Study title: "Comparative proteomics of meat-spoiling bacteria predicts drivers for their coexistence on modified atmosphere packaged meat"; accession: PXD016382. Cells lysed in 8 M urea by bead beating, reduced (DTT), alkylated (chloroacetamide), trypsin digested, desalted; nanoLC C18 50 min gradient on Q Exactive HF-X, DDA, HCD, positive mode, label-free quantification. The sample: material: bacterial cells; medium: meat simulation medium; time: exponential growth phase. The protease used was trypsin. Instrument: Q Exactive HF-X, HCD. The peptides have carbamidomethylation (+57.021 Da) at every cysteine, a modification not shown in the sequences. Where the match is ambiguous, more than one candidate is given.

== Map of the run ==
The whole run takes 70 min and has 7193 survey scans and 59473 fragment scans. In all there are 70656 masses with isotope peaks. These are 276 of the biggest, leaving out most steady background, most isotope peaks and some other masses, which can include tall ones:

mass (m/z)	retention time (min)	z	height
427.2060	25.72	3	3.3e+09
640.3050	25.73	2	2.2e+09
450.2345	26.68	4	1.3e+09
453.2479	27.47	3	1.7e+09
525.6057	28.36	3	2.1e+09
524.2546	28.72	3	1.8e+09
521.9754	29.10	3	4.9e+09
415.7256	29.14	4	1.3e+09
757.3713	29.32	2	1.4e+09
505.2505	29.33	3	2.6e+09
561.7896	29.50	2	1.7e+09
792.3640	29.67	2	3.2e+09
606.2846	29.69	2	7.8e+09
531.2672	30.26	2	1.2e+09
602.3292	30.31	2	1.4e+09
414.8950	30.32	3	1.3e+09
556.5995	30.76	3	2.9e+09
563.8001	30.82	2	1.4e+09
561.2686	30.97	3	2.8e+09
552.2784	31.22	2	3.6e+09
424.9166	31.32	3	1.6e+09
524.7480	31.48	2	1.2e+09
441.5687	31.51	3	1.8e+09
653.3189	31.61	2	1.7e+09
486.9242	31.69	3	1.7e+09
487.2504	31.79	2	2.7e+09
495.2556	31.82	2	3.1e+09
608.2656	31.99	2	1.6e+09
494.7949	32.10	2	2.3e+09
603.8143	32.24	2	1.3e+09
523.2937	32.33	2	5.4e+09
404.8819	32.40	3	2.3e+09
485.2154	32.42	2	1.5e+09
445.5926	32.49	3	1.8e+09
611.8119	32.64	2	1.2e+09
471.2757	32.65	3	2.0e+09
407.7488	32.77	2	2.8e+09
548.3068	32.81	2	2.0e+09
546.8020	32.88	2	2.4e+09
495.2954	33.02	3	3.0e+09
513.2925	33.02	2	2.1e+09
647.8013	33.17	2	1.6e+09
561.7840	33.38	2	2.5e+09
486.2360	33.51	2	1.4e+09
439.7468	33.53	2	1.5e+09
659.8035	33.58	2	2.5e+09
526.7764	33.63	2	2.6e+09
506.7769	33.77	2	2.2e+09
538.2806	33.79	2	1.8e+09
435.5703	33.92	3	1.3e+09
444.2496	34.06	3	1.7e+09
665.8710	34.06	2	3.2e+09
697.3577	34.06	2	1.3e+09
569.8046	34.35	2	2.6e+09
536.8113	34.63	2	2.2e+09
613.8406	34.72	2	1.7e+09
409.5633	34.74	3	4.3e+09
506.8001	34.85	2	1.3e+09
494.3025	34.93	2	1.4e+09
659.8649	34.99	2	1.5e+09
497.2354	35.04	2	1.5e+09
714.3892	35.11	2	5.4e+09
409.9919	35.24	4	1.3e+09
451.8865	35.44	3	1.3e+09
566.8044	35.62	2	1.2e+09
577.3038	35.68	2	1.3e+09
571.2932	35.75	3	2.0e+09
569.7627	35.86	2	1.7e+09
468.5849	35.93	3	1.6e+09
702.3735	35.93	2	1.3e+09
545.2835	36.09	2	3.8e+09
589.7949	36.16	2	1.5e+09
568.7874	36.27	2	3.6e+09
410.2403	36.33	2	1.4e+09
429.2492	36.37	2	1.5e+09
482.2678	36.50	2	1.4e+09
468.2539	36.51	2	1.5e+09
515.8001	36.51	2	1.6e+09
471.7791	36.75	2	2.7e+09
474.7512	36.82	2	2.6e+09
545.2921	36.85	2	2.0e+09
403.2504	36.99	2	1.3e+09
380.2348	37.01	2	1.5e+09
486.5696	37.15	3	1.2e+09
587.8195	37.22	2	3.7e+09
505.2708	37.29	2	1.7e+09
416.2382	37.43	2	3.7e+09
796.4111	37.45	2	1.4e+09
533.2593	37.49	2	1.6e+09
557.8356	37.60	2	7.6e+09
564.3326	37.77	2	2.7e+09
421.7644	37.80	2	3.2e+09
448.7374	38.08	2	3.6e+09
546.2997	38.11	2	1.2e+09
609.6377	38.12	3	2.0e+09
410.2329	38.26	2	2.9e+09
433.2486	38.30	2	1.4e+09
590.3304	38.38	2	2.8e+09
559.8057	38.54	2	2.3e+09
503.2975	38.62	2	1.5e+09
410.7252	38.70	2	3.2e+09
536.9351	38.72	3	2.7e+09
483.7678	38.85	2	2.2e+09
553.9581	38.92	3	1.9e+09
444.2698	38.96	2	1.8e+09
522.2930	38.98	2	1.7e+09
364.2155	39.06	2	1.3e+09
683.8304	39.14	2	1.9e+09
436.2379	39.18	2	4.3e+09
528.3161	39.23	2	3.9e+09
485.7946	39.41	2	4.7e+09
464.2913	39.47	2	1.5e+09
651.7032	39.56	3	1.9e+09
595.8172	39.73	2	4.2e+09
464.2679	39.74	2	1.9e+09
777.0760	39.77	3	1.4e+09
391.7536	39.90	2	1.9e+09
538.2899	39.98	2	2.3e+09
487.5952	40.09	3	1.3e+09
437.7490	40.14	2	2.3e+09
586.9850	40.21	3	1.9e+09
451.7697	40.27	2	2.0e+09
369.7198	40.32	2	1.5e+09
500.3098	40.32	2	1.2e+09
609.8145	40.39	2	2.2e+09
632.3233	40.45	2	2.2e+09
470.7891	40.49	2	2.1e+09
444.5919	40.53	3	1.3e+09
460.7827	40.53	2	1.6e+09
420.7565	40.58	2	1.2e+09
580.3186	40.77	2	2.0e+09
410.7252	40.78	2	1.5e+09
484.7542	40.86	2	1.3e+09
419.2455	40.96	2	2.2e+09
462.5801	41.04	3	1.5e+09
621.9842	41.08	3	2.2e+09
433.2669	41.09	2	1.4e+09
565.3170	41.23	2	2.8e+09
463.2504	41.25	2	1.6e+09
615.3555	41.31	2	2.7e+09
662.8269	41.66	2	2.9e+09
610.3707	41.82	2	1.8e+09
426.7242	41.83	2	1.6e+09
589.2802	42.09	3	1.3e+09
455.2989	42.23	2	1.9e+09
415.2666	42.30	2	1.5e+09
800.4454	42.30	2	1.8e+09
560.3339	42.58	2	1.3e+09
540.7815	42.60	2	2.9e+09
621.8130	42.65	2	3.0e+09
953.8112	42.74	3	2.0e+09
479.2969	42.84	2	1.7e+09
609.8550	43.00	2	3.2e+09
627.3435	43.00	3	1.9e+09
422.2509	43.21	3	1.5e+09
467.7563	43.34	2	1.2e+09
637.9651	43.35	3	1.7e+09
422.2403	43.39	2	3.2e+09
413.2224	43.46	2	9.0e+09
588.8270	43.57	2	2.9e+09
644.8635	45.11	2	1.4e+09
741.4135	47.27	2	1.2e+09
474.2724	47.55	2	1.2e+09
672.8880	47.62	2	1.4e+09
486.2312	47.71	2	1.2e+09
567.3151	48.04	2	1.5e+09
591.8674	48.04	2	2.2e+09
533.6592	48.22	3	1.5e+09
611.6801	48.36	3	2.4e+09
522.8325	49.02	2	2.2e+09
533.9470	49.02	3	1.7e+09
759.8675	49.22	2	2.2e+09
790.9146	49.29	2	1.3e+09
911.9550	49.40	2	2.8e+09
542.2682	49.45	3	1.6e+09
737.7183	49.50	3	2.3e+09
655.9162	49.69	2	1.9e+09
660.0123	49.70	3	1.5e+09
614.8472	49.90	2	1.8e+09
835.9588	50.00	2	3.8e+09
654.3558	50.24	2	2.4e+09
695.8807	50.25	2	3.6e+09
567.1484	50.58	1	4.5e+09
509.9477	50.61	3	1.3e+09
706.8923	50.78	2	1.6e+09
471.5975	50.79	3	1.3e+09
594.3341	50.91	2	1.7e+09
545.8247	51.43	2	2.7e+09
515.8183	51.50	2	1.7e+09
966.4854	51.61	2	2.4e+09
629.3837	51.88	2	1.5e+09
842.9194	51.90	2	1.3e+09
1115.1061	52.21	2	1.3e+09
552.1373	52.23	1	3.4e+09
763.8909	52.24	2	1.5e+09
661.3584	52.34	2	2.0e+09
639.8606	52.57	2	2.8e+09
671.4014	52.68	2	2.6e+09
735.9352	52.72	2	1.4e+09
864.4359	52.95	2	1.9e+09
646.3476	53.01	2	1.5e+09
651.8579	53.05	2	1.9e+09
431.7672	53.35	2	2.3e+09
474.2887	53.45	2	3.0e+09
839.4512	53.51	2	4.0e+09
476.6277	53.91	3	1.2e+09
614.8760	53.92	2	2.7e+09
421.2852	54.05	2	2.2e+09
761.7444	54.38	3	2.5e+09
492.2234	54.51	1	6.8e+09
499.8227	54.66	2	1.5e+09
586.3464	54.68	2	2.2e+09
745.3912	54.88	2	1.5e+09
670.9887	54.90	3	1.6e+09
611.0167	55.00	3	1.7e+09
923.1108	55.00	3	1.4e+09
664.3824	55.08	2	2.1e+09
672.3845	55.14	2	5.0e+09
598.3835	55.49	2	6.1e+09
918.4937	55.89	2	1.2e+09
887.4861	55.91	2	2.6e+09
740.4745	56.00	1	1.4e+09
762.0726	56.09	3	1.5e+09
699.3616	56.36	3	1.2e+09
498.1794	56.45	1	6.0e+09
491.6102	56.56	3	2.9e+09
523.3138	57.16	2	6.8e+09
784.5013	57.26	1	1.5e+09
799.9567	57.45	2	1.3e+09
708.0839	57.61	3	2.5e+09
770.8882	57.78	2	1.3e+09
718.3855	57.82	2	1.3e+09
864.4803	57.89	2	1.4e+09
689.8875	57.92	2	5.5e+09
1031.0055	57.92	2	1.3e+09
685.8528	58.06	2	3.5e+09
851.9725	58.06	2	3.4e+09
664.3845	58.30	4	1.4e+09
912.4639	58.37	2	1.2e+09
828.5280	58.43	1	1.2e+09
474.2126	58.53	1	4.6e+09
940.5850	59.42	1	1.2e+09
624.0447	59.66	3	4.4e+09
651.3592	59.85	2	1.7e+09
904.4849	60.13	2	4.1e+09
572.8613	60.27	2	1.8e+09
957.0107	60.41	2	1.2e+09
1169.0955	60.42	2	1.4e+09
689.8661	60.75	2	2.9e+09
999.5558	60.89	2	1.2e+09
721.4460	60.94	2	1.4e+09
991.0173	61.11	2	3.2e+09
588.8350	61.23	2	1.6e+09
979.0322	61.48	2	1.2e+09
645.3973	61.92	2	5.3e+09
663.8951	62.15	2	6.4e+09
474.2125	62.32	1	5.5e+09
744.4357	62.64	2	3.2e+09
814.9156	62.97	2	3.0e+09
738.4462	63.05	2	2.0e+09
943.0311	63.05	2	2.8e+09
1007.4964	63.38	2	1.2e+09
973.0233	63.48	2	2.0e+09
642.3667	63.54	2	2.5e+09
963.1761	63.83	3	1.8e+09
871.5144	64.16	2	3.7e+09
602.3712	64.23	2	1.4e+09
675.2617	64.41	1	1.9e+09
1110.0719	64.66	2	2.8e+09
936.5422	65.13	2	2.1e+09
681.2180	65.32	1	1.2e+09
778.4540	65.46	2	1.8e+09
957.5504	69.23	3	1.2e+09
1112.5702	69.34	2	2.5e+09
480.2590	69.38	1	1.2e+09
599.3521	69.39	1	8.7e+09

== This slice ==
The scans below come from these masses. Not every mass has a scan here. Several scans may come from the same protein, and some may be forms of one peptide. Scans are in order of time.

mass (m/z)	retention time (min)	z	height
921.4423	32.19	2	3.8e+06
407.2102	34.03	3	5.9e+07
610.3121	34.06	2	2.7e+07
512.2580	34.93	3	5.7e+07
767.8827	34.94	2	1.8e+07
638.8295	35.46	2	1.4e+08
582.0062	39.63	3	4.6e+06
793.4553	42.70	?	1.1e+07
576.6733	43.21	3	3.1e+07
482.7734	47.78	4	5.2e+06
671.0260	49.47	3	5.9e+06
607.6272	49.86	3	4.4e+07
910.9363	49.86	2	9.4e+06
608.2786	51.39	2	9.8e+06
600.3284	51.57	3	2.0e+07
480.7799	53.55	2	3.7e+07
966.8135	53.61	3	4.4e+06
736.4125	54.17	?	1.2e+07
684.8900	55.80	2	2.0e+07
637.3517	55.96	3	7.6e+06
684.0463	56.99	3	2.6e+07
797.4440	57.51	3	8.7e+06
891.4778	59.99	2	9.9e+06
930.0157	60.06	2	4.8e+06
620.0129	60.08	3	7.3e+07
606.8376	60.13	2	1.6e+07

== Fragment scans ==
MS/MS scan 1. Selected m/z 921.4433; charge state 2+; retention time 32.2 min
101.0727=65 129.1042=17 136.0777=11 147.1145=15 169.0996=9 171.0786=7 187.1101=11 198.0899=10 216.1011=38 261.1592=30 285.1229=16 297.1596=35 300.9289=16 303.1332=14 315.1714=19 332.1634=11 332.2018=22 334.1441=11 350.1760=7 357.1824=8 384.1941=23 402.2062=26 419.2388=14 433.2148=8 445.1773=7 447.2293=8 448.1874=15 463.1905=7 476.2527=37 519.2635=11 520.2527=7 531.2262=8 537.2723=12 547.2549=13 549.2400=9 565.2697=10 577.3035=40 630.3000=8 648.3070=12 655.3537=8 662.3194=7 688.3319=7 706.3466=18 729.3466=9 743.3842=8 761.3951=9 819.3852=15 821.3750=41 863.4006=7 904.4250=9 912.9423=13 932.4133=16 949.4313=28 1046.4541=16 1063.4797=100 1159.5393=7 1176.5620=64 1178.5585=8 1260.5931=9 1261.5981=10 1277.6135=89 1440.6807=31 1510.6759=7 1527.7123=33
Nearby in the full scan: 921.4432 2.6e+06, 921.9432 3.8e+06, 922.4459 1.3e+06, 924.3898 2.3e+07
Leading candidate: VSQSYTLNQDETGSANK (near certain)
From: Septation ring formation regulator EzrA (ezrA, A0A7Z8CXH2)
Ions assigned: imm Q = 101.0727, y1-H2O = 129.1042, imm Y = 136.0777, y1 = 147.1145, b2-H2O = 169.0996, b2 = 187.1101, int. SQ-H2O = 198.0899, int. SQ = 216.1011, y2 = 261.1592, int. SQS-H2O = 285.1229, b3-H2O = 297.1596, int. SQS = 303.1332, b3 = 315.1714, b4-H2O = 384.1941, b4 = 402.2062, y5 = 476.2527, a5 = 537.2723, b5-H2O = 547.2549, b5 = 565.2697, y6 = 577.3035, y12-H2O++ = 630.3000, b6-H2O = 648.3070, y7-H2O = 688.3319, y7 = 706.3466, b7-H2O = 761.3951, y15-H2O++ = 819.3852, y8 = 821.3750, y16-NH3++ = 863.4006, y9-NH3 = 932.4133, y9 = 949.4313, y10-NH3 = 1046.4541, y10 = 1063.4797, y11-NH3 = 1159.5393, y11 = 1176.5620, y12-NH3 = 1260.5931, y12-NH3 M+1 = 1261.5981, y12 = 1277.6135, y13 = 1440.6807, b14 = 1510.6759, y14 = 1527.7123

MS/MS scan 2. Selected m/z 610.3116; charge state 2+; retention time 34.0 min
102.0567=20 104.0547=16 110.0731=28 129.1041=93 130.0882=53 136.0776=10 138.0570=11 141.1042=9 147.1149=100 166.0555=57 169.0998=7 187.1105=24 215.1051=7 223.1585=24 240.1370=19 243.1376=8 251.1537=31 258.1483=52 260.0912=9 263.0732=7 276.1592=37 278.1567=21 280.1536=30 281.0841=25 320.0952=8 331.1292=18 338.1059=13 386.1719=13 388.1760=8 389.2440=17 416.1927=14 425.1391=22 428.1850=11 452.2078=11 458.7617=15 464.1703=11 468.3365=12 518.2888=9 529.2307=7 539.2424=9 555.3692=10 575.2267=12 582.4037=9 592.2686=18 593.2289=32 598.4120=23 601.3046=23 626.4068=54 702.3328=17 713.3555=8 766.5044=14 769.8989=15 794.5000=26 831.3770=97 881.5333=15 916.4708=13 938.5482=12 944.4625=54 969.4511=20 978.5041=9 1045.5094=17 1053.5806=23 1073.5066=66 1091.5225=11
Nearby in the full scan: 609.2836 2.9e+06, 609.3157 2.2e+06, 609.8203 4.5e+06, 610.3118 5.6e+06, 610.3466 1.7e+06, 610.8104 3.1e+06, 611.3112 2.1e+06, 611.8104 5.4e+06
Leading candidate: MGDRLEEIEK (near certain)
From: Septation ring formation regulator EzrA (ezrA, A0A7Z8CXH2)
Ions assigned: imm E = 102.0567, imm M = 104.0547, y1-H2O = 129.1041, y1-NH3 = 130.0882, y1 = 147.1149, y2-H2O = 258.1483, y2 = 276.1592, y3 = 389.2440, b7++ = 416.1927, y7++ = 458.7617, y4 = 518.2888, precursor-H2O++ = 601.3046, b6 = 702.3328, b7 = 831.3770, a8 = 916.4708, b8 = 944.4625, a9 = 1045.5094, b9 = 1073.5066

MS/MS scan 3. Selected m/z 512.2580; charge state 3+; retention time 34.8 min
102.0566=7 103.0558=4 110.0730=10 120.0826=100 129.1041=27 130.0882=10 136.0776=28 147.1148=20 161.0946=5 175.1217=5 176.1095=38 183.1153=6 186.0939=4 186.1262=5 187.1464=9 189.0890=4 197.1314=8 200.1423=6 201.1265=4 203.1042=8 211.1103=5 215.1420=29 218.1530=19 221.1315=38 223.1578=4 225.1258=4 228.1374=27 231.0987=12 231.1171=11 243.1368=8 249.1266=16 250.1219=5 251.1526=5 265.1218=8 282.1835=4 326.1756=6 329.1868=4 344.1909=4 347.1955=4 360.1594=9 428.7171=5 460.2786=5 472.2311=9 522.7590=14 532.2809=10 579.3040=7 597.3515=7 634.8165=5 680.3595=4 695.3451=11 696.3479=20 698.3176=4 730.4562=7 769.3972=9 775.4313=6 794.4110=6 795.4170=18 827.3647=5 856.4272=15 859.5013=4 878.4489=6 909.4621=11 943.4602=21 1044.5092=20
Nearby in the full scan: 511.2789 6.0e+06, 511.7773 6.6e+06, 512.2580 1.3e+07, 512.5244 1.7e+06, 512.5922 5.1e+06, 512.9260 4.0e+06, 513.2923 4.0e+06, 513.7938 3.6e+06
Leading candidate: FTELTSSGDHIEAK (near certain)
From: Septation ring formation regulator EzrA (ezrA, A0A7Z8CXH2)
Ions assigned: imm E = 102.0566, imm H = 110.0730, imm F = 120.0826, y1-H2O = 129.1041, y1-NH3 = 130.0882, y1 = 147.1148, int. TS-CO = 161.0946, int. LT-CO = 187.1464, int. TS = 189.0890, int. LT-H2O = 197.1314, y2-H2O = 200.1423, y2-NH3 = 201.1265, int. TE-CO = 203.1042, int. LT = 215.1420, y2 = 218.1530, a2 = 221.1315, int. HI-CO = 223.1578, int. EL-H2O = 225.1258, int. TE = 231.0987, b2-H2O = 231.1171, int. EL = 243.1368, b2 = 249.1266, int. HI = 251.1526, y3-H2O = 329.1868, y3 = 347.1955, b3-H2O = 360.1594, y8++ = 428.7171, y4 = 460.2786, y9++ = 472.2311, y10++ = 522.7590, y11++ = 579.3040, y12-H2O++ = 634.8165, y6-NH3 = 695.3451, y7 = 769.3972, y8 = 856.4272, y9 = 943.4602, y10 = 1044.5092

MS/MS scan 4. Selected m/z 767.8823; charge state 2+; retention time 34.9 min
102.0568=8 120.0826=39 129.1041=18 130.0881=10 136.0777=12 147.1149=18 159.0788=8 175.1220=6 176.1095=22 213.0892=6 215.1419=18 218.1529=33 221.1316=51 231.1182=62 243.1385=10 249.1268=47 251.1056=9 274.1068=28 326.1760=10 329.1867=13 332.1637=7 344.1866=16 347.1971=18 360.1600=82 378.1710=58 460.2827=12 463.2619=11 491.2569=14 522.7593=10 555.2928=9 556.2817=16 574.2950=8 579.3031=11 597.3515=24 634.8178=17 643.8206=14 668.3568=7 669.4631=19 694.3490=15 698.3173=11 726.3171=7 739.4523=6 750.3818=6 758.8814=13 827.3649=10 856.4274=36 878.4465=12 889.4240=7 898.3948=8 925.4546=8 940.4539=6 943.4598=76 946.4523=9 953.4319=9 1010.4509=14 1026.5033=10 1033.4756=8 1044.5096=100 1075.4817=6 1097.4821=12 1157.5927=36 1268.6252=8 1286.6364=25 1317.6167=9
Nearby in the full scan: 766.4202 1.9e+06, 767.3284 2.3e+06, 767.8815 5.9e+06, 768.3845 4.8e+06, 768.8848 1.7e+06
Same neutral mass as scan 3, at another charge and at about the same time. The peaks in common include that scan's y2, y3, y4, y8, y9, y10, y10++ and y11++.
Leading candidate: FTELTSSGDHIEAK (near certain)
From: Septation ring formation regulator EzrA (ezrA, A0A7Z8CXH2)
Ions assigned: imm E = 102.0568, imm F = 120.0826, y1-H2O = 129.1041, y1-NH3 = 130.0881, y1 = 147.1149, int. LT = 215.1419, y2 = 218.1529, a2 = 221.1316, b2-H2O = 231.1182, int. EL = 243.1385, b2 = 249.1268, int. TEL-H2O = 326.1760, y3-H2O = 329.1867, int. TEL = 344.1866, y3 = 347.1971, b3-H2O = 360.1600, b3 = 378.1710, y4 = 460.2827, a4 = 463.2619, b4 = 491.2569, y10++ = 522.7593, b5-H2O = 574.2950, y11++ = 579.3031, y12-H2O++ = 634.8178, y12++ = 643.8206, y13++ = 694.3490, precursor-H2O++ = 758.8814, y8 = 856.4274, y9-H2O = 925.4546, y9 = 943.4598, y10-H2O = 1026.5033, y10 = 1044.5096, b10 = 1075.4817, y11 = 1157.5927, y12-H2O = 1268.6252, y12 = 1286.6364, b12 = 1317.6167

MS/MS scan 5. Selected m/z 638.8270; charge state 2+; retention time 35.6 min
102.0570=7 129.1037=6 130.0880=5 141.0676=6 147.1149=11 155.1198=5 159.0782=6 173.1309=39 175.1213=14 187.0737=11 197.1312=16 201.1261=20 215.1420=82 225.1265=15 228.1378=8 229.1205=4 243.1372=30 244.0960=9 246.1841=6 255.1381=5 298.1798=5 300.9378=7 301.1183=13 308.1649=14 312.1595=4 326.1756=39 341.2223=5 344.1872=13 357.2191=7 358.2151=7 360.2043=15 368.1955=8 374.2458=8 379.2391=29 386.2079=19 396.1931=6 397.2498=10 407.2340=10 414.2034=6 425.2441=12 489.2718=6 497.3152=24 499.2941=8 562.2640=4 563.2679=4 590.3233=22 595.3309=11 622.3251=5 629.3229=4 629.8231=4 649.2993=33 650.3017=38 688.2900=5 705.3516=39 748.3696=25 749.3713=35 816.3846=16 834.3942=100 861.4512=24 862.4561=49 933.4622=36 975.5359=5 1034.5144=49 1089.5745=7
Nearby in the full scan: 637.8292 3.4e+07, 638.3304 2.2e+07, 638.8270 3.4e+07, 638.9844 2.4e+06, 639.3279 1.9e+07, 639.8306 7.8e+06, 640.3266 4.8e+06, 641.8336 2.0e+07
Leading candidate: ELTVEDTDQVK (near certain)
From: Septation ring formation regulator EzrA (ezrA, A0A7Z8CXH2)
Ions assigned: a1 = 102.0570, y1-H2O = 129.1037, y1-NH3 = 130.0880, y1 = 147.1149, int. TV-CO = 173.1309, int. TV = 201.1261, a2 = 215.1420, b2-H2O = 225.1265, int. QV = 228.1378, int. VE = 229.1205, b2 = 243.1372, y2 = 246.1841, b3-H2O = 326.1756, b3 = 344.1872, y3-NH3 = 357.2191, y3 = 374.2458, b4-H2O = 425.2441, y4 = 489.2718, y5 = 590.3233, precursor-H2O++ = 629.8231, y6 = 705.3516, y7-H2O = 816.3846, y7 = 834.3942, y8 = 933.4622, y9 = 1034.5144
Further peaks fit a co-eluting peptide: GEGGILVSSDGQR/2 at m/z 637.83, with y1 = 175.1213, b2 = 187.0737, b3 = 244.0960, b4 = 301.1183, y3 = 360.2043, b5 = 414.2034, y5 = 562.2640, y6 = 649.2993, y7 = 748.3696, y8 = 861.4512

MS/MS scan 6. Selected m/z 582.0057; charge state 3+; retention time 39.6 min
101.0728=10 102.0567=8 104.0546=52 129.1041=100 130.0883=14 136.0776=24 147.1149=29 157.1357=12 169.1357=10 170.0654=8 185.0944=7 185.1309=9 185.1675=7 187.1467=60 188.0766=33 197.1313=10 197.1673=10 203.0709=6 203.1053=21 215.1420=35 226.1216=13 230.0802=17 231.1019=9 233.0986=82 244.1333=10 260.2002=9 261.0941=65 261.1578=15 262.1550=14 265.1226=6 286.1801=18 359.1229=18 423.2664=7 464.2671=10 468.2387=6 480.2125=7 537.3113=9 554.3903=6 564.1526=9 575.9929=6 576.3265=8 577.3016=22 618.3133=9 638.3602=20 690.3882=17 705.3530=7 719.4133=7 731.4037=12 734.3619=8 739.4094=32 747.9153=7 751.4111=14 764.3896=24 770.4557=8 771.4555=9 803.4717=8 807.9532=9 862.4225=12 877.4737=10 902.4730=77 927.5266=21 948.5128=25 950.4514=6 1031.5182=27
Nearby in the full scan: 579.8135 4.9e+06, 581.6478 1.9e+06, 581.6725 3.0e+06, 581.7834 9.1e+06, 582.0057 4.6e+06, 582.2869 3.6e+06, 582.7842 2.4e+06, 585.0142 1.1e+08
Leading candidate: KIALM[Oxidation]DKPVIDEINK selected as M+1 (very likely)
From: Septation ring formation regulator EzrA (ezrA, A0A7Z8CXH2)
Ions assigned: imm E = 102.0567, imm M = 104.0546, y1-H2O = 129.1041, y1-NH3 = 130.0883, y1 = 147.1149, y2-NH3 = 244.1333, y2 = 261.1578, y8++ = 464.2671, precursor-NH3+++ = 575.9929, precursor-NH3+++ M+1 = 576.3265, y5 = 618.3133, y13-CH4SO++ = 719.4133, y6 = 731.4037, y13++ = 751.4111, y14++ = 807.9532, y8 = 927.5266

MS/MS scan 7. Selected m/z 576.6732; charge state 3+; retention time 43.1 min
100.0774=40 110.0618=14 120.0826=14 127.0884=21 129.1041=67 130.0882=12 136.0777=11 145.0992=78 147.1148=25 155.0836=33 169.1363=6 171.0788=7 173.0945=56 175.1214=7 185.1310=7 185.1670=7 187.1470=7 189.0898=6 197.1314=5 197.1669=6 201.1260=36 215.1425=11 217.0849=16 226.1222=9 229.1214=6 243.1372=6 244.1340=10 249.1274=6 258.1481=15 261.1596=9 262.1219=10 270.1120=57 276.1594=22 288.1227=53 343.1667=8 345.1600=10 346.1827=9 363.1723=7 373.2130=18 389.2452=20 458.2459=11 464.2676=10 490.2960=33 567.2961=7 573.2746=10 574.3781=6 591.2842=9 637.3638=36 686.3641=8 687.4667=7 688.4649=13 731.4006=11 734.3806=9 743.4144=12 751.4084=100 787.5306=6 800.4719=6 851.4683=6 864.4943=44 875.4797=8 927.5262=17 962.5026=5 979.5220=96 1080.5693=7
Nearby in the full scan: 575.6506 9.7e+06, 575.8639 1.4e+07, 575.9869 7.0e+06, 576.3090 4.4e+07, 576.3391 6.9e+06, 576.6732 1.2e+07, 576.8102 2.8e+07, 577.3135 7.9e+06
Leading candidate: KIALMDKPVIDEINK selected as M+1 (likely)
From: Septation ring formation regulator EzrA (ezrA, A0A7Z8CXH2), if the peptide is right
Ions assigned: y1-H2O = 129.1041, y1-NH3 = 130.0882, y1 = 147.1148, y2-NH3 = 244.1340, y2 = 261.1596, y8++ = 464.2676, b9-NH3++ = 490.2960, y6 = 731.4006, y13++ = 743.4144, y8 = 927.5262

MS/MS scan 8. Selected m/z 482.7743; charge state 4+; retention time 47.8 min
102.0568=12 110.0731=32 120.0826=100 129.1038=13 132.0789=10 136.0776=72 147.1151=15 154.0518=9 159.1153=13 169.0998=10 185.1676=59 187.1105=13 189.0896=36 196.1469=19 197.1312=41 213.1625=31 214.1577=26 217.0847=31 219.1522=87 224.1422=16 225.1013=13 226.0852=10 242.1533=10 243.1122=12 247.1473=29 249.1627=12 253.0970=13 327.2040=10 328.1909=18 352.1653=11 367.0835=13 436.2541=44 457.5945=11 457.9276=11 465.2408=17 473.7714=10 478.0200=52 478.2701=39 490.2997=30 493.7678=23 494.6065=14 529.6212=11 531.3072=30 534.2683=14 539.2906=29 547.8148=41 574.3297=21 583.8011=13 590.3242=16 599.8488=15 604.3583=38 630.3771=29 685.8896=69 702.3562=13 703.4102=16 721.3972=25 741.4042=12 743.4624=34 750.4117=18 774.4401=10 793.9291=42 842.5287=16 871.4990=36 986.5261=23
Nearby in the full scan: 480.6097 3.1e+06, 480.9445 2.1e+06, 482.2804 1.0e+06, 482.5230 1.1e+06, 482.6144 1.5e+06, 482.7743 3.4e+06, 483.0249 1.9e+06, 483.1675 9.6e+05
Leading candidate: QLVSEYLDHVIVNNRK selected as M+1 (near certain)
From: Septation ring formation regulator EzrA (ezrA, A0A7Z8CXH2)
Ions assigned: imm E = 102.0568, imm H = 110.0731, y1-H2O = 129.1038, imm Y = 136.0776, y1 = 147.1151, int. VS-CO = 159.1153, int. VS-H2O = 169.0998, int. LV-CO = 185.1676, int. VS = 187.1105, int. SE-CO = 189.0896, int. LV = 213.1625, a2 = 214.1577, int. SE = 217.0847, b2-H2O = 224.1422, int. DH-CO = 225.1013, b2 = 242.1533, int. DH = 253.0970, y8+++ = 327.2040, int. DHV = 352.1653, y11+++ = 457.5945, y11+++ M+1 = 457.9276, precursor-H2O++++ = 478.0200, precursor-NH3++++ = 478.2701, y8++ = 490.2997, y13+++ = 529.6212, y4 = 531.3072, b9-H2O++ = 534.2683, b5-H2O = 539.2906, y9++ = 547.8148, b10-H2O++ = 583.8011, y10++ = 604.3583, y5 = 630.3771, y11++ = 685.8896, b6-H2O = 702.3562, y12-H2O++ = 741.4042, y6 = 743.4624, y12++ = 750.4117, y13++ = 793.9291, y7 = 842.5287

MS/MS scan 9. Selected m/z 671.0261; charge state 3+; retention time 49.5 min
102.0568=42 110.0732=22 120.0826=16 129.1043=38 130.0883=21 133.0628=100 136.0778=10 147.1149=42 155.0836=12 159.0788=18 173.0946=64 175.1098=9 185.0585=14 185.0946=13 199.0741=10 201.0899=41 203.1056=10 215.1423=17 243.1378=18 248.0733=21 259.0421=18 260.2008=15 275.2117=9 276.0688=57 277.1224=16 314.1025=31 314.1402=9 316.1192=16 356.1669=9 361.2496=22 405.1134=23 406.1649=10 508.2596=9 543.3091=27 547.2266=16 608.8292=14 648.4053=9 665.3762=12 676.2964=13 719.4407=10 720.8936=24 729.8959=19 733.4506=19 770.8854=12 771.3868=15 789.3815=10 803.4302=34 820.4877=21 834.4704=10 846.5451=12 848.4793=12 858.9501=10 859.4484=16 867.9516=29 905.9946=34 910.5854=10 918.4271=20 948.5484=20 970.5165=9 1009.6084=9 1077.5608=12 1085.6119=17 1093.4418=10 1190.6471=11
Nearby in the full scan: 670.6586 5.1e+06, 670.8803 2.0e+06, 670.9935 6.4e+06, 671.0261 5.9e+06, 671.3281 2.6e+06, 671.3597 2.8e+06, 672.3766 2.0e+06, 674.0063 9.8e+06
Leading candidate: AEDAALHIINETEESIKK (near certain)
From: Septation ring formation regulator EzrA (ezrA, A0A7Z8CXH2)
Ions assigned: imm E = 102.0568, imm H = 110.0732, y1-H2O = 129.1043, y1-NH3 = 130.0883, y1 = 147.1149, a2 = 173.0946, b2 = 201.0899, y2 = 275.2117, b3 = 316.1192, y12++ = 720.8936, y7 = 834.4704, y15++ = 848.4793, y16++ = 905.9946, y17++ = 970.5165, y9 = 1077.5608, y10 = 1190.6471
Further peaks fit a co-eluting peptide: DCEFEIMHQTASTVTLK/3 at m/z 670.66, with y2 = 260.2008, b2 = 276.0688, y3 = 361.2496, b3 = 405.1134, y6 = 648.4053, y7 = 719.4407, y8 = 820.4877, y9 = 948.5484, y10 = 1085.6119

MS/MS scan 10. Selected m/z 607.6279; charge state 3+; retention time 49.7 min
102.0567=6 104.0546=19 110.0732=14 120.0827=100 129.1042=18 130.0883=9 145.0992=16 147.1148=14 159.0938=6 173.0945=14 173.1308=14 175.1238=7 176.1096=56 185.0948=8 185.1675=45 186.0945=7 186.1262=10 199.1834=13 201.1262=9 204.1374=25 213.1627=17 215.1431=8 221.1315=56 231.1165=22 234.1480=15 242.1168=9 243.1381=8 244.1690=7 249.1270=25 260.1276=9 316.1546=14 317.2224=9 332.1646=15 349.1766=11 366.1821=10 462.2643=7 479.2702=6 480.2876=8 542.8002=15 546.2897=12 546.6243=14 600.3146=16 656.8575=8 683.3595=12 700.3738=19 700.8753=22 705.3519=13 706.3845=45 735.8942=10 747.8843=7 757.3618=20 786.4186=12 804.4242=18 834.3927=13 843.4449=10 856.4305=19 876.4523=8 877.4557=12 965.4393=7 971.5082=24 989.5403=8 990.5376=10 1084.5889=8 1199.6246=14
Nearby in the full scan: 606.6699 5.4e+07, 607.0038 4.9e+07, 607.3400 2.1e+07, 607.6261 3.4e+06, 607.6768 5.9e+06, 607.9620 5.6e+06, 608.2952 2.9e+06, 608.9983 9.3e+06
Leading candidate: IDHLYDVMENEIDSK (near certain)
From: Septation ring formation regulator EzrA (ezrA, A0A7Z8CXH2)
Ions assigned: imm E = 102.0567, imm M = 104.0546, imm H = 110.0732, y1-H2O = 129.1042, y1-NH3 = 130.0883, y1 = 147.1148, a2 = 201.1262, y2 = 234.1480, y3 = 349.1766, b3 = 366.1821, y4 = 462.2643, b4 = 479.2702, y6 = 705.3519, b6 = 757.3618, y7 = 834.3927, b7 = 856.4305, y8 = 965.4393

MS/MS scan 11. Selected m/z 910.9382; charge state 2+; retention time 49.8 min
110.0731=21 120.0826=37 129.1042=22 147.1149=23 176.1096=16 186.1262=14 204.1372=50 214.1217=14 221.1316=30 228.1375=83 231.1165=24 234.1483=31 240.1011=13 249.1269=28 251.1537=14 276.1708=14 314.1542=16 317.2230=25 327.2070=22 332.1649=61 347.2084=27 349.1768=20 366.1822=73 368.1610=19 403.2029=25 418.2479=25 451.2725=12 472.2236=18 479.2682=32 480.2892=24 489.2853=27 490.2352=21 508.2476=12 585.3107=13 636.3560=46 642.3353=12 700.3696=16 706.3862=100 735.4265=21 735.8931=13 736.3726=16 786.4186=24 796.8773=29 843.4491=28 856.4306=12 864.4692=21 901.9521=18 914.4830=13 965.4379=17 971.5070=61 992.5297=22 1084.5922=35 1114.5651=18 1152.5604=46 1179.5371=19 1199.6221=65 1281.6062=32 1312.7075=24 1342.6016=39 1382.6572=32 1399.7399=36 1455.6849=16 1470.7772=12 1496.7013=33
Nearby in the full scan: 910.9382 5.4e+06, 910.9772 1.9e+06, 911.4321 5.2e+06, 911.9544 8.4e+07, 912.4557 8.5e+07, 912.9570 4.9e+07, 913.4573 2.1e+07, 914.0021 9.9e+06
Same neutral mass as scan 10, at another charge and at about the same time. Shared peaks include scan 10's b3, b4, b7, y1, y2, y3 and y8.
Leading candidate: IDHLYDVMENEIDSK (near certain)
From: Septation ring formation regulator EzrA (ezrA, A0A7Z8CXH2)
Ions assigned: imm H = 110.0731, y1-H2O = 129.1042, y1 = 147.1149, y2 = 234.1483, y3 = 349.1768, b3 = 366.1822, a4 = 451.2725, b4 = 479.2682, b5 = 642.3353, y13++ = 796.8773, b7 = 856.4306, y8 = 965.4379, y10 = 1179.5371, y11 = 1342.6016, y12 = 1455.6849

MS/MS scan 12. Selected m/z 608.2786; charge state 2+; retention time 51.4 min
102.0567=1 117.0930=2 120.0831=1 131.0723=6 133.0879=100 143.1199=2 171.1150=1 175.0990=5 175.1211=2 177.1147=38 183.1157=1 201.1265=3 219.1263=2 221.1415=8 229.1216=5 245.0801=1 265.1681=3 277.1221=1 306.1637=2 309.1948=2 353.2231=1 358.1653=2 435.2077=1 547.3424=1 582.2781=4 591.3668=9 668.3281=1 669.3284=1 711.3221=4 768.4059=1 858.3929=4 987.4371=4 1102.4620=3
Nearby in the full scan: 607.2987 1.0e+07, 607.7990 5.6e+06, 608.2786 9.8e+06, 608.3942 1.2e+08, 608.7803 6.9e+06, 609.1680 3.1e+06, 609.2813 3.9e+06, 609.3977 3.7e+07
Leading candidate: LDEFEFEMR (near certain)
From: Septation ring formation regulator EzrA (ezrA, A0A7Z8CXH2)
Ions assigned: imm E = 102.0567, imm F = 120.0831, y1 = 175.1211, a2 = 201.1265, b2 = 229.1216, y2 = 306.1637, b3 = 358.1653, y3 = 435.2077, y4 = 582.2781, y5 = 711.3221, y6 = 858.3929, y7 = 987.4371, y8 = 1102.4620

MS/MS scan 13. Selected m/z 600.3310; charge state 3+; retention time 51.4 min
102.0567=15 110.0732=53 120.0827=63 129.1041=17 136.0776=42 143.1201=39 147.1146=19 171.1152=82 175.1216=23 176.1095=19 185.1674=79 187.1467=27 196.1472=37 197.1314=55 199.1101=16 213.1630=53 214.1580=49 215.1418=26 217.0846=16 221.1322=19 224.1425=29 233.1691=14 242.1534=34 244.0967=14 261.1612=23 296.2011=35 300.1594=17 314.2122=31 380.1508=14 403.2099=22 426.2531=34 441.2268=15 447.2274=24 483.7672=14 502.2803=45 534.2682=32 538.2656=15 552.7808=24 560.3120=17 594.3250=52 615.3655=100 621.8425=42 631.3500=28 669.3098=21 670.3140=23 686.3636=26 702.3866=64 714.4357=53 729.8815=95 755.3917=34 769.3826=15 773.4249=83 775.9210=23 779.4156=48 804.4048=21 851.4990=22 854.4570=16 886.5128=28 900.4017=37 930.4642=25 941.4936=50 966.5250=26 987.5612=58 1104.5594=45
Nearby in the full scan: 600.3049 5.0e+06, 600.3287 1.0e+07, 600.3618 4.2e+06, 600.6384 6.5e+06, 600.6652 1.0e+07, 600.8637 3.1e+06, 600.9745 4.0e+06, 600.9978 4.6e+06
Leading candidate: QLVSEYLDHVIVNNR (near certain)
From: Septation ring formation regulator EzrA (ezrA, A0A7Z8CXH2)
Ions assigned: imm E = 102.0567, imm H = 110.0732, imm Y = 136.0776, y1 = 175.1216, a2 = 214.1580, b2-H2O = 224.1425, b2 = 242.1534, int. SEY = 380.1508, y3 = 403.2099, y7++ = 426.2531, y8++ = 483.7672, y4 = 502.2803, b9-H2O++ = 534.2682, precursor-H2O+++ = 594.3250, y5 = 615.3655, y10++ = 621.8425, y11++ = 686.3636, y6 = 714.4357, y12++ = 729.8815, y13++ = 779.4156, y7 = 851.4990, b8-H2O = 930.4642, y8 = 966.5250
Further peaks fit a co-eluting peptide: VLTLAAALNEGK/2 at m/z 600.36, with y1 = 147.1146, b2 = 213.1630, b3 = 314.2122, y4 = 447.2274, y5 = 560.3120, y6 = 631.3500, y7 = 702.3866, y8 = 773.4249, y9 = 886.5128, y10 = 987.5612

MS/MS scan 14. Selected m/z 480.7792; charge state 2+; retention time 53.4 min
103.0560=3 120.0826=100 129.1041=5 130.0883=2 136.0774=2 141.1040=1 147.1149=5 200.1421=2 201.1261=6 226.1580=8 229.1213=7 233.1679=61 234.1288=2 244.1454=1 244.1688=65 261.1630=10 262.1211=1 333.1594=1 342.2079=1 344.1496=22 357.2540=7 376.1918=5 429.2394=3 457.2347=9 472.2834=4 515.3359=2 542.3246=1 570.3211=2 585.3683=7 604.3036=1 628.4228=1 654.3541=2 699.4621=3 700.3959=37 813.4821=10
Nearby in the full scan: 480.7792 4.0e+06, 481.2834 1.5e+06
Leading candidate: FLDIDIPK (near certain)
From: Septation ring formation regulator EzrA (ezrA, A0A7Z8CXH2)
Ions assigned: imm F = 120.0826, y1-H2O = 129.1041, y1-NH3 = 130.0883, y1 = 147.1149, int. LD-CO = 201.1261, y2-H2O = 226.1580, int. LD = 229.1213, a2 = 233.1679, y2 = 244.1688, b2 = 261.1630, int. LDI = 342.2079, int. DID = 344.1496, y3 = 357.2540, b3 = 376.1918, int. LDID = 457.2347, y4 = 472.2834, y5 = 585.3683, b5 = 604.3036, y6 = 700.3959, y7 = 813.4821
Further peaks fit a co-eluting peptide: NFAIIGLGR/2 at m/z 480.79, with b2 = 262.1211, b3 = 333.1594, y5 = 515.3359, y6 = 628.4228, y7 = 699.4621

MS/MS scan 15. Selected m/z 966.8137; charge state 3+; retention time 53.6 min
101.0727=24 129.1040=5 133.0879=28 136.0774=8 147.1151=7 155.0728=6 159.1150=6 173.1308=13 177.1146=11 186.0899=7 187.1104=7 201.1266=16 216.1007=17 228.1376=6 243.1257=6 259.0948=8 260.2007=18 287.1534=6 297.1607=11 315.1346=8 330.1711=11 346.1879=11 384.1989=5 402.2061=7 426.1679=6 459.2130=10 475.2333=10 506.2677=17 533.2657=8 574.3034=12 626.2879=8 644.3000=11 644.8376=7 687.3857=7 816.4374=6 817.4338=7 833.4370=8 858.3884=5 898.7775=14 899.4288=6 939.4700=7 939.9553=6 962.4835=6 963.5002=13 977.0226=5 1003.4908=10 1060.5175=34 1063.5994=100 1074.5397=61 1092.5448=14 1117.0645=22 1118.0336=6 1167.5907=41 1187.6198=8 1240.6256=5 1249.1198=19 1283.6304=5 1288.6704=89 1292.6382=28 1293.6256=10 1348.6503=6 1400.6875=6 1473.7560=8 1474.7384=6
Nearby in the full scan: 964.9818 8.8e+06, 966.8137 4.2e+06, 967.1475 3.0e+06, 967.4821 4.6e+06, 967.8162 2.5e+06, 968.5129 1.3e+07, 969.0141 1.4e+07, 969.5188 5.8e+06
Relative to scan 1, this peptide measures about 1056.55 Da heavier. Shared peaks include that scan's b2, b4 and y1.
Leading candidate: VSQSYTLNQDETGSANKIESELEDLK (near certain)
From: Septation ring formation regulator EzrA (ezrA, A0A7Z8CXH2)
Ions assigned: imm Q = 101.0727, y1-H2O = 129.1040, imm Y = 136.0774, y1 = 147.1151, a2 = 159.1150, b2 = 187.1104, int. GSA = 216.1007, y2 = 260.2007, b3-H2O = 297.1607, b4-H2O = 384.1989, b4 = 402.2061, y15++ = 817.4338, y7 = 833.4370, y17++ = 939.4700, y8 = 962.4835, y18++ = 1003.4908, y19++ = 1060.5175, y20++ = 1117.0645, y21++ = 1167.5907, y22++ = 1249.1198, y23-H2O++ = 1283.6304, y23++ = 1292.6382
Further peaks fit a co-eluting peptide: TLDEGQPVEFEIVEGNR/2 at m/z 966.49, with b3 = 330.1711, y3 = 346.1879, b4 = 459.2130, y4 = 475.2333, y5 = 574.3034, b6 = 644.3000, y6 = 687.3857, y7 = 816.4374, y8 = 963.5002, y9 = 1092.5448, y11 = 1288.6704, y13 = 1473.7560

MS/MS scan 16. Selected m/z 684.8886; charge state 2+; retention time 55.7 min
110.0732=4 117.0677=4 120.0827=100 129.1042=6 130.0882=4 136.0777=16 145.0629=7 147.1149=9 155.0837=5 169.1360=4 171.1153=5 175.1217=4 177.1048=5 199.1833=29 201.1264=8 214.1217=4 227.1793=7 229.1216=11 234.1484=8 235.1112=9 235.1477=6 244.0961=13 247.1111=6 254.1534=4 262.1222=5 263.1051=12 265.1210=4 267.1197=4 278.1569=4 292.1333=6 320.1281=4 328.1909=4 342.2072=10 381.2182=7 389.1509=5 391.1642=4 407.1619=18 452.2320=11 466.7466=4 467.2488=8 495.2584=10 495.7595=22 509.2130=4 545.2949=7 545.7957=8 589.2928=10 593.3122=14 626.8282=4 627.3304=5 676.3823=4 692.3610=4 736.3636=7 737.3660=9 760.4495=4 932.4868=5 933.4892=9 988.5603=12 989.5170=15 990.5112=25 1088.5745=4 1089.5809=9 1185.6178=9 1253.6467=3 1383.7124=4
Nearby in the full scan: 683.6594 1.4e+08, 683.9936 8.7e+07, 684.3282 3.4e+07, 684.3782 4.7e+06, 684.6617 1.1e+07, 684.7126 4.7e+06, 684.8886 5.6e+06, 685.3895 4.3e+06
Leading candidate: RLTFLELDFSK (very likely)
From: Septation ring formation regulator EzrA (ezrA, A0A7Z8CXH2)
Ions assigned: imm F = 120.0827, y1-H2O = 129.1042, y1-NH3 = 130.0882, y1 = 147.1149, y2 = 234.1484, y3 = 381.2182, precursor-NH3++ = 676.3823, b6 = 760.4495, b8 = 988.5603
Further peaks fit a co-eluting peptide: SGFDFNEYVGPVFHGGYR/3 at m/z 683.33, with b2 = 145.0629, y1 = 175.1217, b3 = 292.1333, b4 = 407.1619, y4 = 452.2320, y5 = 589.2928, y6 = 736.3636, y8 = 932.4868, y10 = 1088.5745

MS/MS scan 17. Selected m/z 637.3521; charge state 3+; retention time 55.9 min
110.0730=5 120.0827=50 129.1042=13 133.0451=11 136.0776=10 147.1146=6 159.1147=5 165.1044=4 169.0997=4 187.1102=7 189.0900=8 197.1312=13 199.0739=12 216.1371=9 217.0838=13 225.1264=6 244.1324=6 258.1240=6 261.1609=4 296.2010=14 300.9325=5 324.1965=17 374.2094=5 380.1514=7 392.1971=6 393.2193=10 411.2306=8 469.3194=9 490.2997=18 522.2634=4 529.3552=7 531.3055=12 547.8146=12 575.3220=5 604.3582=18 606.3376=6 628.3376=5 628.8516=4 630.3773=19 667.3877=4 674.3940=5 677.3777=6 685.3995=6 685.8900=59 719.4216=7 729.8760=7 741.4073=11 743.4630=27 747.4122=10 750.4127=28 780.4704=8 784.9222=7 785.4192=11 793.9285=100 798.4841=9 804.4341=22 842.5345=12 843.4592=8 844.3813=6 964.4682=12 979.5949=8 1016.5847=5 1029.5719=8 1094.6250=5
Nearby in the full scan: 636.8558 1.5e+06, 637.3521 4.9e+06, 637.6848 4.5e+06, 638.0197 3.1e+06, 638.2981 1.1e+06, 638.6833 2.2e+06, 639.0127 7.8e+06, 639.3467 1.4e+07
Leading candidate: [Gln->pyro-Glu]-QLVSEYLDHVIVNNRK (near certain)
From: Septation ring formation regulator EzrA (ezrA, A0A7Z8CXH2)
Ions assigned: imm H = 110.0730, y1-H2O = 129.1042, imm Y = 136.0776, y1 = 147.1146, int. VS-CO = 159.1147, int. VS-H2O = 169.0997, int. VS = 187.1102, int. SE-CO = 189.0900, a2 = 197.1312, int. SE-H2O = 199.0739, int. SE = 217.0838, b2 = 225.1264, a3 = 296.2010, b3 = 324.1965, int. SEY = 380.1514, b4-H2O = 393.2193, b4 = 411.2306, y8++ = 490.2997, b5-H2O = 522.2634, y4 = 531.3055, y9++ = 547.8146, y10++ = 604.3582, y5 = 630.3773, y11-NH3++ = 677.3777, y11++ = 685.8900, y12-H2O++ = 741.4073, y6 = 743.4630, y12++ = 750.4127, y13-H2O++ = 784.9222, y13-NH3++ = 785.4192, y13++ = 793.9285, y7 = 842.5345, y14++ = 843.4592, y8 = 979.5949, y9 = 1094.6250

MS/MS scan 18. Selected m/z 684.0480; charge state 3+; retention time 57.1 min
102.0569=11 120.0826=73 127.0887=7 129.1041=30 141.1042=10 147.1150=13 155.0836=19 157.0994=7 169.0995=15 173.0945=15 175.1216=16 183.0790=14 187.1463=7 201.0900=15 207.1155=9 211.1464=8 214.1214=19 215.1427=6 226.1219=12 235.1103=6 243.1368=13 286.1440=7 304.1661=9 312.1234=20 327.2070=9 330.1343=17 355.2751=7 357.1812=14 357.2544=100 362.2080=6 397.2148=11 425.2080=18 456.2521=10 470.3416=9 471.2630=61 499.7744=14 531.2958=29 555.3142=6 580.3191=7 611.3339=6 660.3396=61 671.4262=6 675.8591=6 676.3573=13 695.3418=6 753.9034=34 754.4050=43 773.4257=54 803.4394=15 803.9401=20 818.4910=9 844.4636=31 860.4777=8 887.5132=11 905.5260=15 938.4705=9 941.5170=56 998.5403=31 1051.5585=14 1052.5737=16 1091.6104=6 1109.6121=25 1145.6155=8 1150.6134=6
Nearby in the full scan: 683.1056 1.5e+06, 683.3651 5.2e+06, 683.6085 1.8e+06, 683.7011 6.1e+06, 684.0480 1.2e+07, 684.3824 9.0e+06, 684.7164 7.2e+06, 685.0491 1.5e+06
Leading candidate: KLLTQSFSFGPALENLER (near certain)
From: Septation ring formation regulator EzrA (ezrA, A0A7Z8CXH2)
Ions assigned: imm E = 102.0569, imm F = 120.0826, int. GP-CO = 127.0887, int. PA-CO = 141.1042, int. GP = 155.0836, int. PA = 169.0995, y1 = 175.1216, int. LT-CO = 187.1463, int. SF-CO = 207.1155, int. LT = 215.1427, int. GPA = 226.1219, int. SF = 235.1103, int. LE = 243.1368, y2 = 304.1661, b6-H2O++ = 327.2070, b3 = 355.2751, int. LEN = 357.1812, y8++ = 471.2630, y9++ = 499.7744, y4 = 531.2958, b10++ = 555.3142, y5 = 660.3396, y6 = 773.4257, b7 = 818.4910, y7 = 844.4636, b8-H2O = 887.5132, b8 = 905.5260, y8 = 941.5170, y9 = 998.5403, b10-H2O = 1091.6104, b10 = 1109.6121, y10 = 1145.6155
Further peaks fit a co-eluting peptide: EAELVGVEAVIDKDFASQK/3 at m/z 683.36, with y1 = 147.1150, b2 = 201.0900, b3 = 330.1343, y3 = 362.2080, y5 = 580.3191, y6 = 695.3418, y8 = 938.4705, y9 = 1051.5585

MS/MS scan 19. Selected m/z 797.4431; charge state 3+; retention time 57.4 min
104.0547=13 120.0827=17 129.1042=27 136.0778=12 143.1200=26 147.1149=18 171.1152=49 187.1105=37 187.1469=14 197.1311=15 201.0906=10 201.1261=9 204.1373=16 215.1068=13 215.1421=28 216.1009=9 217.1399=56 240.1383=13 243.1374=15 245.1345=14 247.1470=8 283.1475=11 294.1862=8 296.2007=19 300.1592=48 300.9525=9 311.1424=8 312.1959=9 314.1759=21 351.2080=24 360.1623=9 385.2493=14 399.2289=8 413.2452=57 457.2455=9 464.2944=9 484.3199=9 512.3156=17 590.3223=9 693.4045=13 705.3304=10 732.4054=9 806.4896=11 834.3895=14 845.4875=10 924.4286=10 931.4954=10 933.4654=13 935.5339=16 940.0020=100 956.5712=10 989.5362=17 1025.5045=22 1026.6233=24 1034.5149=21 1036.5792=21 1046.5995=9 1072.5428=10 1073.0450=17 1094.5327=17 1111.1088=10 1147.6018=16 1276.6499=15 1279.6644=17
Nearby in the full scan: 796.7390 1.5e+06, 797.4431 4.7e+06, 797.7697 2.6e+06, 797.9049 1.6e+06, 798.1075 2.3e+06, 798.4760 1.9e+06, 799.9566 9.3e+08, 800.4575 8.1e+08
Against scan 5, this peptide measures about 1113.67 Da heavier. Recurring here: that scan's y1, y5, y7, y8 and y9.
Leading candidate: VAELVPTIYKELTVEDTDQVK (near certain)
From: Septation ring formation regulator EzrA (ezrA, A0A7Z8CXH2)
Ions assigned: y1-H2O = 129.1042, imm Y = 136.0778, a2 = 143.1200, y1 = 147.1149, b2 = 171.1152, int. VP = 197.1311, int. AE = 201.0906, int. TV = 201.1261, int. EL = 243.1374, int. PTI-H2O = 294.1862, b3 = 300.1592, int. PTI = 312.1959, int. AEL = 314.1759, a4 = 385.2493, b4 = 413.2452, a5 = 484.3199, b5 = 512.3156, y5 = 590.3223, int. PTIYKE = 732.4054, y7 = 834.3895, y16-NH3++ = 931.4954, y8 = 933.4654, y16++ = 940.0020, y17++ = 989.5362, y9 = 1034.5149, y10 = 1147.6018, y11 = 1276.6499
Further peaks fit a co-eluting peptide: LTVDQTELTQIFGK/2 at m/z 796.94, with y2 = 204.1373, b2 = 215.1421, y3 = 351.2080, y4 = 464.2944, y6 = 693.4045, y7 = 806.4896, y8 = 935.5339, y9 = 1036.5792, y11 = 1279.6644

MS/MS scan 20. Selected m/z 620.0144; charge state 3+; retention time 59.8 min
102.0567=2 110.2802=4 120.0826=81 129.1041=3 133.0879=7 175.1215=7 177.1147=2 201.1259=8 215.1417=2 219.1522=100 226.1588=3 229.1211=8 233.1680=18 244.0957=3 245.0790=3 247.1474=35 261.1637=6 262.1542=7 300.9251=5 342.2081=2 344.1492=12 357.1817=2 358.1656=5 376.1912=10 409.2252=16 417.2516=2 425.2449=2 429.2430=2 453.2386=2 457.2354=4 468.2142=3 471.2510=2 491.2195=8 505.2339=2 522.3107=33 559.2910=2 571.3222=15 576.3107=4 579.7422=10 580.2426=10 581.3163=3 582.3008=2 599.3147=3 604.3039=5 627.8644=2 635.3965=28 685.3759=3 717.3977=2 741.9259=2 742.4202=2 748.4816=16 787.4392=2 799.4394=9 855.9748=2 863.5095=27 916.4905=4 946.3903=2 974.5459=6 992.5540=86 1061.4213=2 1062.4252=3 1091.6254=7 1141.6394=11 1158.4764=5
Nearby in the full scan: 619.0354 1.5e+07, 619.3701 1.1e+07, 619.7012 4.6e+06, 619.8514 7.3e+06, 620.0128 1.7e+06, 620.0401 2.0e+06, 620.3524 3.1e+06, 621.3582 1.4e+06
Against scan 14, the neutral mass is about 897.48 Da heavier. The peaks in common include scan 14's b2, b3 and b5. Shifted by that mass: scan 14's y2 to 1141.6394 (y9 here).
Leading candidate: FLDIDIPKEIQEIER (near certain)
From: Septation ring formation regulator EzrA (ezrA, A0A7Z8CXH2)
Ions assigned: imm E = 102.0567, imm F = 120.0826, y1 = 175.1215, a2 = 233.1680, b2 = 261.1637, int. LDI = 342.2081, int. DID = 344.1492, b3 = 376.1912, y3 = 417.2516, int. LDID = 457.2354, y9++ = 571.3222, a5 = 576.3107, b5 = 604.3039, y10++ = 627.8644, y11++ = 685.3759, b6 = 717.3977, y12++ = 741.9259, y6 = 787.4392, y13++ = 799.4394, y14++ = 855.9748, y7 = 916.4905, y9 = 1141.6394
Further peaks fit a co-eluting peptide: FVEDLILFSR/2 at m/z 619.85, with b2 = 247.1474, y2 = 262.1542, y3 = 409.2252, b4 = 491.2195, y4 = 522.3107, y5 = 635.3965, y6 = 748.4816, y7 = 863.5095, y8 = 992.5540, y9 = 1091.6254

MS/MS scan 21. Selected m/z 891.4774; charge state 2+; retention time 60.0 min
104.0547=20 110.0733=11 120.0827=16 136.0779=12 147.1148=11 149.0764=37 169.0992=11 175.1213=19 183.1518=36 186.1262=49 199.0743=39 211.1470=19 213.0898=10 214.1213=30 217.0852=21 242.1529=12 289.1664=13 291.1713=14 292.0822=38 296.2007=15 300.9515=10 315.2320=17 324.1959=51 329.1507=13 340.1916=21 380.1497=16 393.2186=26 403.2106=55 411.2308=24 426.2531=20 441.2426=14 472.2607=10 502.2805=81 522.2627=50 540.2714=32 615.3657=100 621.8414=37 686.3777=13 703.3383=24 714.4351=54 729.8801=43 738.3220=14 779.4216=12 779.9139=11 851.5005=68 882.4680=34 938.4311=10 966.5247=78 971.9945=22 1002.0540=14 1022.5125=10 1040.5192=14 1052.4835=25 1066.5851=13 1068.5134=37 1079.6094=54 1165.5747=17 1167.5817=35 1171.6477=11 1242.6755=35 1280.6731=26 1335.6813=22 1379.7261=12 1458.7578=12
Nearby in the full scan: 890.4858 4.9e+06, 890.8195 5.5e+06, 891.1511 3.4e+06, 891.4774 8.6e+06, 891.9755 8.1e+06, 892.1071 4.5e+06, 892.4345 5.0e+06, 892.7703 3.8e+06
Against scan 13, this peptide measures about 17.03 Da lighter. Recurring here: that scan's y5, y6, y7, y7++, y8, y10++, y12++ and y13++.
Leading candidate: [Gln->pyro-Glu]-QLVSEYLDHVIVNNR (near certain)
From: Septation ring formation regulator EzrA (ezrA, A0A7Z8CXH2)
Ions assigned: imm H = 110.0733, imm Y = 136.0779, y1 = 175.1213, int. VN-CO = 186.1262, int. SE-H2O = 199.0743, int. VN = 214.1213, int. SE = 217.0852, y2 = 289.1664, a3 = 296.2007, b3 = 324.1959, int. SEY = 380.1497, b4-H2O = 393.2186, y3 = 403.2106, b4 = 411.2308, y7++ = 426.2531, y4 = 502.2805, b5-H2O = 522.2627, b5 = 540.2714, y5 = 615.3657, y10++ = 621.8414, b6 = 703.3383, y6 = 714.4351, y12++ = 729.8801, y13++ = 779.4216, y7 = 851.5005, precursor-H2O++ = 882.4680, y8 = 966.5247, a9 = 1040.5192, b9 = 1068.5134, y9 = 1079.6094, b10 = 1167.5817, y10 = 1242.6755, b11 = 1280.6731, y12 = 1458.7578

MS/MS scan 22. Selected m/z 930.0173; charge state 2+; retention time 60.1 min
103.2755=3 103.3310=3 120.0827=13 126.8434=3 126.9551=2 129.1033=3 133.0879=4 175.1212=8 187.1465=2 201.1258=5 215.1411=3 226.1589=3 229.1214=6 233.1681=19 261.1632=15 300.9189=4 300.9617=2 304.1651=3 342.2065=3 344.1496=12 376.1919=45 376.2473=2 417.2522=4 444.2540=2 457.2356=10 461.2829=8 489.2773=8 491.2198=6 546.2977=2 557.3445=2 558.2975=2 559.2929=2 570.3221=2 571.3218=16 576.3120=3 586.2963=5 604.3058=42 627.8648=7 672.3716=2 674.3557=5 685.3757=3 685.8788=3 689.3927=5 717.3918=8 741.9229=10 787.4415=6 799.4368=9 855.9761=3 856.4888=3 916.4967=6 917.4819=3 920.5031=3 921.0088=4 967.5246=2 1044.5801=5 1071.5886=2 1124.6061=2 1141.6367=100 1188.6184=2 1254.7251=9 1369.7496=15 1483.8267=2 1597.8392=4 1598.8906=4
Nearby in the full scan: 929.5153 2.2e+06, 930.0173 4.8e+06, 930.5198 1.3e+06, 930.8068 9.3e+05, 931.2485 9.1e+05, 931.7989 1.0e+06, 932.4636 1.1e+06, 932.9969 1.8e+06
Leading candidate: FLDIDIPKEIQEIER selected as M+1 (near certain)
From: Septation ring formation regulator EzrA (ezrA, A0A7Z8CXH2)
Ions assigned: imm F = 120.0827, y1 = 175.1212, int. LD-CO = 201.1258, int. PK = 226.1589, int. LD = 229.1214, a2 = 233.1681, b2 = 261.1632, y2 = 304.1651, int. LDI = 342.2065, int. DID = 344.1496, b3 = 376.1919, y3 = 417.2522, int. LDID = 457.2356, a4 = 461.2829, b4 = 489.2773, y4 = 546.2977, y9++ = 571.3218, a5 = 576.3120, b5-H2O = 586.2963, b5 = 604.3058, y10++ = 627.8648, y5 = 674.3557, y11++ = 685.3757, y11++ M+1 = 685.8788, a6 = 689.3927, b6 = 717.3918, y12++ = 741.9229, y6 = 787.4415, y13++ = 799.4368, y14++ = 855.9761, precursor-H2O++ = 920.5031, precursor-NH3++ = 921.0088, y8 = 1044.5801, b9 = 1071.5886, y9-NH3 = 1124.6061, y9 = 1141.6367, y10 = 1254.7251, y11 = 1369.7496

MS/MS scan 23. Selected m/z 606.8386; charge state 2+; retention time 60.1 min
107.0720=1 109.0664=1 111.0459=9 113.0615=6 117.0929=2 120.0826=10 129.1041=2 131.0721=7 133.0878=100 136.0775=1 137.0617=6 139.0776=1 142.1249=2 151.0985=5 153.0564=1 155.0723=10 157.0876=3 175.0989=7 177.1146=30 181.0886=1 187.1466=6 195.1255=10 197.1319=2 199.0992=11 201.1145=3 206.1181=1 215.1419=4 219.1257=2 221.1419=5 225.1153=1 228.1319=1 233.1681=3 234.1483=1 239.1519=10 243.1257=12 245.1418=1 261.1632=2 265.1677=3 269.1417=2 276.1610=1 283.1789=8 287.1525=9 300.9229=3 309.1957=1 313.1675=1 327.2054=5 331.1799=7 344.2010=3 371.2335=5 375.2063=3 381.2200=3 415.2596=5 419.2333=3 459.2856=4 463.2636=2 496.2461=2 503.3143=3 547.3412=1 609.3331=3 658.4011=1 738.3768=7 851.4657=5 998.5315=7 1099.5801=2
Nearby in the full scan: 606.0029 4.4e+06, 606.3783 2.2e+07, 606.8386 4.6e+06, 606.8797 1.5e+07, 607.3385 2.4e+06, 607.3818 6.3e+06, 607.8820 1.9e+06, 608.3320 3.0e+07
Leading candidate: LTFLELDFSK (very likely)
From: Septation ring formation regulator EzrA (ezrA, A0A7Z8CXH2)
Ions assigned: imm F = 120.0826, y1-H2O = 129.1041, a2 = 187.1466, b2-H2O = 197.1319, b2 = 215.1419, y2 = 234.1483, b3-H2O = 344.2010, y3 = 381.2200, y4 = 496.2461, y5 = 609.3331, y6 = 738.3768, y7 = 851.4657, y8 = 998.5315, y9 = 1099.5801

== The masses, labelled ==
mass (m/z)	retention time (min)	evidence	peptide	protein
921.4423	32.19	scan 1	VSQSYTLNQDETGSANK	ezrA
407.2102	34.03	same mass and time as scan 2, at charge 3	MGDRLEEIEK	ezrA
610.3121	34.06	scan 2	MGDRLEEIEK	ezrA
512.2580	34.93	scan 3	FTELTSSGDHIEAK	ezrA
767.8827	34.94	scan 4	FTELTSSGDHIEAK	ezrA
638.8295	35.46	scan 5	ELTVEDTDQVK	ezrA
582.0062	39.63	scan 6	KIALM[Oxidation]DKPVIDEINK selected as M+1	ezrA
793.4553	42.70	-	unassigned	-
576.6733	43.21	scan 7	KIALMDKPVIDEINK selected as M+1 (uncertain)	ezrA, if the peptide is right
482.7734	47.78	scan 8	QLVSEYLDHVIVNNRK selected as M+1	ezrA
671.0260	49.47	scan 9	AEDAALHIINETEESIKK	ezrA
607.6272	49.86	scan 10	IDHLYDVMENEIDSK	ezrA
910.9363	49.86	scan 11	IDHLYDVMENEIDSK	ezrA
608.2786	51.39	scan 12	LDEFEFEMR	ezrA
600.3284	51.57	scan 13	QLVSEYLDHVIVNNR	ezrA
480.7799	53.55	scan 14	FLDIDIPK	ezrA
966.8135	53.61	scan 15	VSQSYTLNQDETGSANKIESELEDLK	ezrA
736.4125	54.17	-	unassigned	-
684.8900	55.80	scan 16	RLTFLELDFSK	ezrA
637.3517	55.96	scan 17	[Gln->pyro-Glu]-QLVSEYLDHVIVNNRK	ezrA
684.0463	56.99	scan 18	KLLTQSFSFGPALENLER	ezrA
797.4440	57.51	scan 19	VAELVPTIYKELTVEDTDQVK	ezrA
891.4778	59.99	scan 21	[Gln->pyro-Glu]-QLVSEYLDHVIVNNR	ezrA
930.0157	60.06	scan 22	FLDIDIPKEIQEIER selected as M+1	ezrA
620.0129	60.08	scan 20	FLDIDIPKEIQEIER	ezrA
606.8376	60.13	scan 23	LTFLELDFSK	ezrA

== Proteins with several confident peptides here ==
- Scans 1, 2, 3, 4, 5, 6, 8, 9, 10, 11, 12, 13, 14, 15, 16, 17, 18, 19, 20, 21, 22 and 23: 17 peptides of Septation ring formation regulator EzrA (ezrA, A0A7Z8CXH2). These scans cover residues 39-53, 107-124, 156-198, 214-234, 250-264, 292-306, 314-329, 337-362, 389-398 and 421-429 of its 571 residues. Scan 7 may belong here too.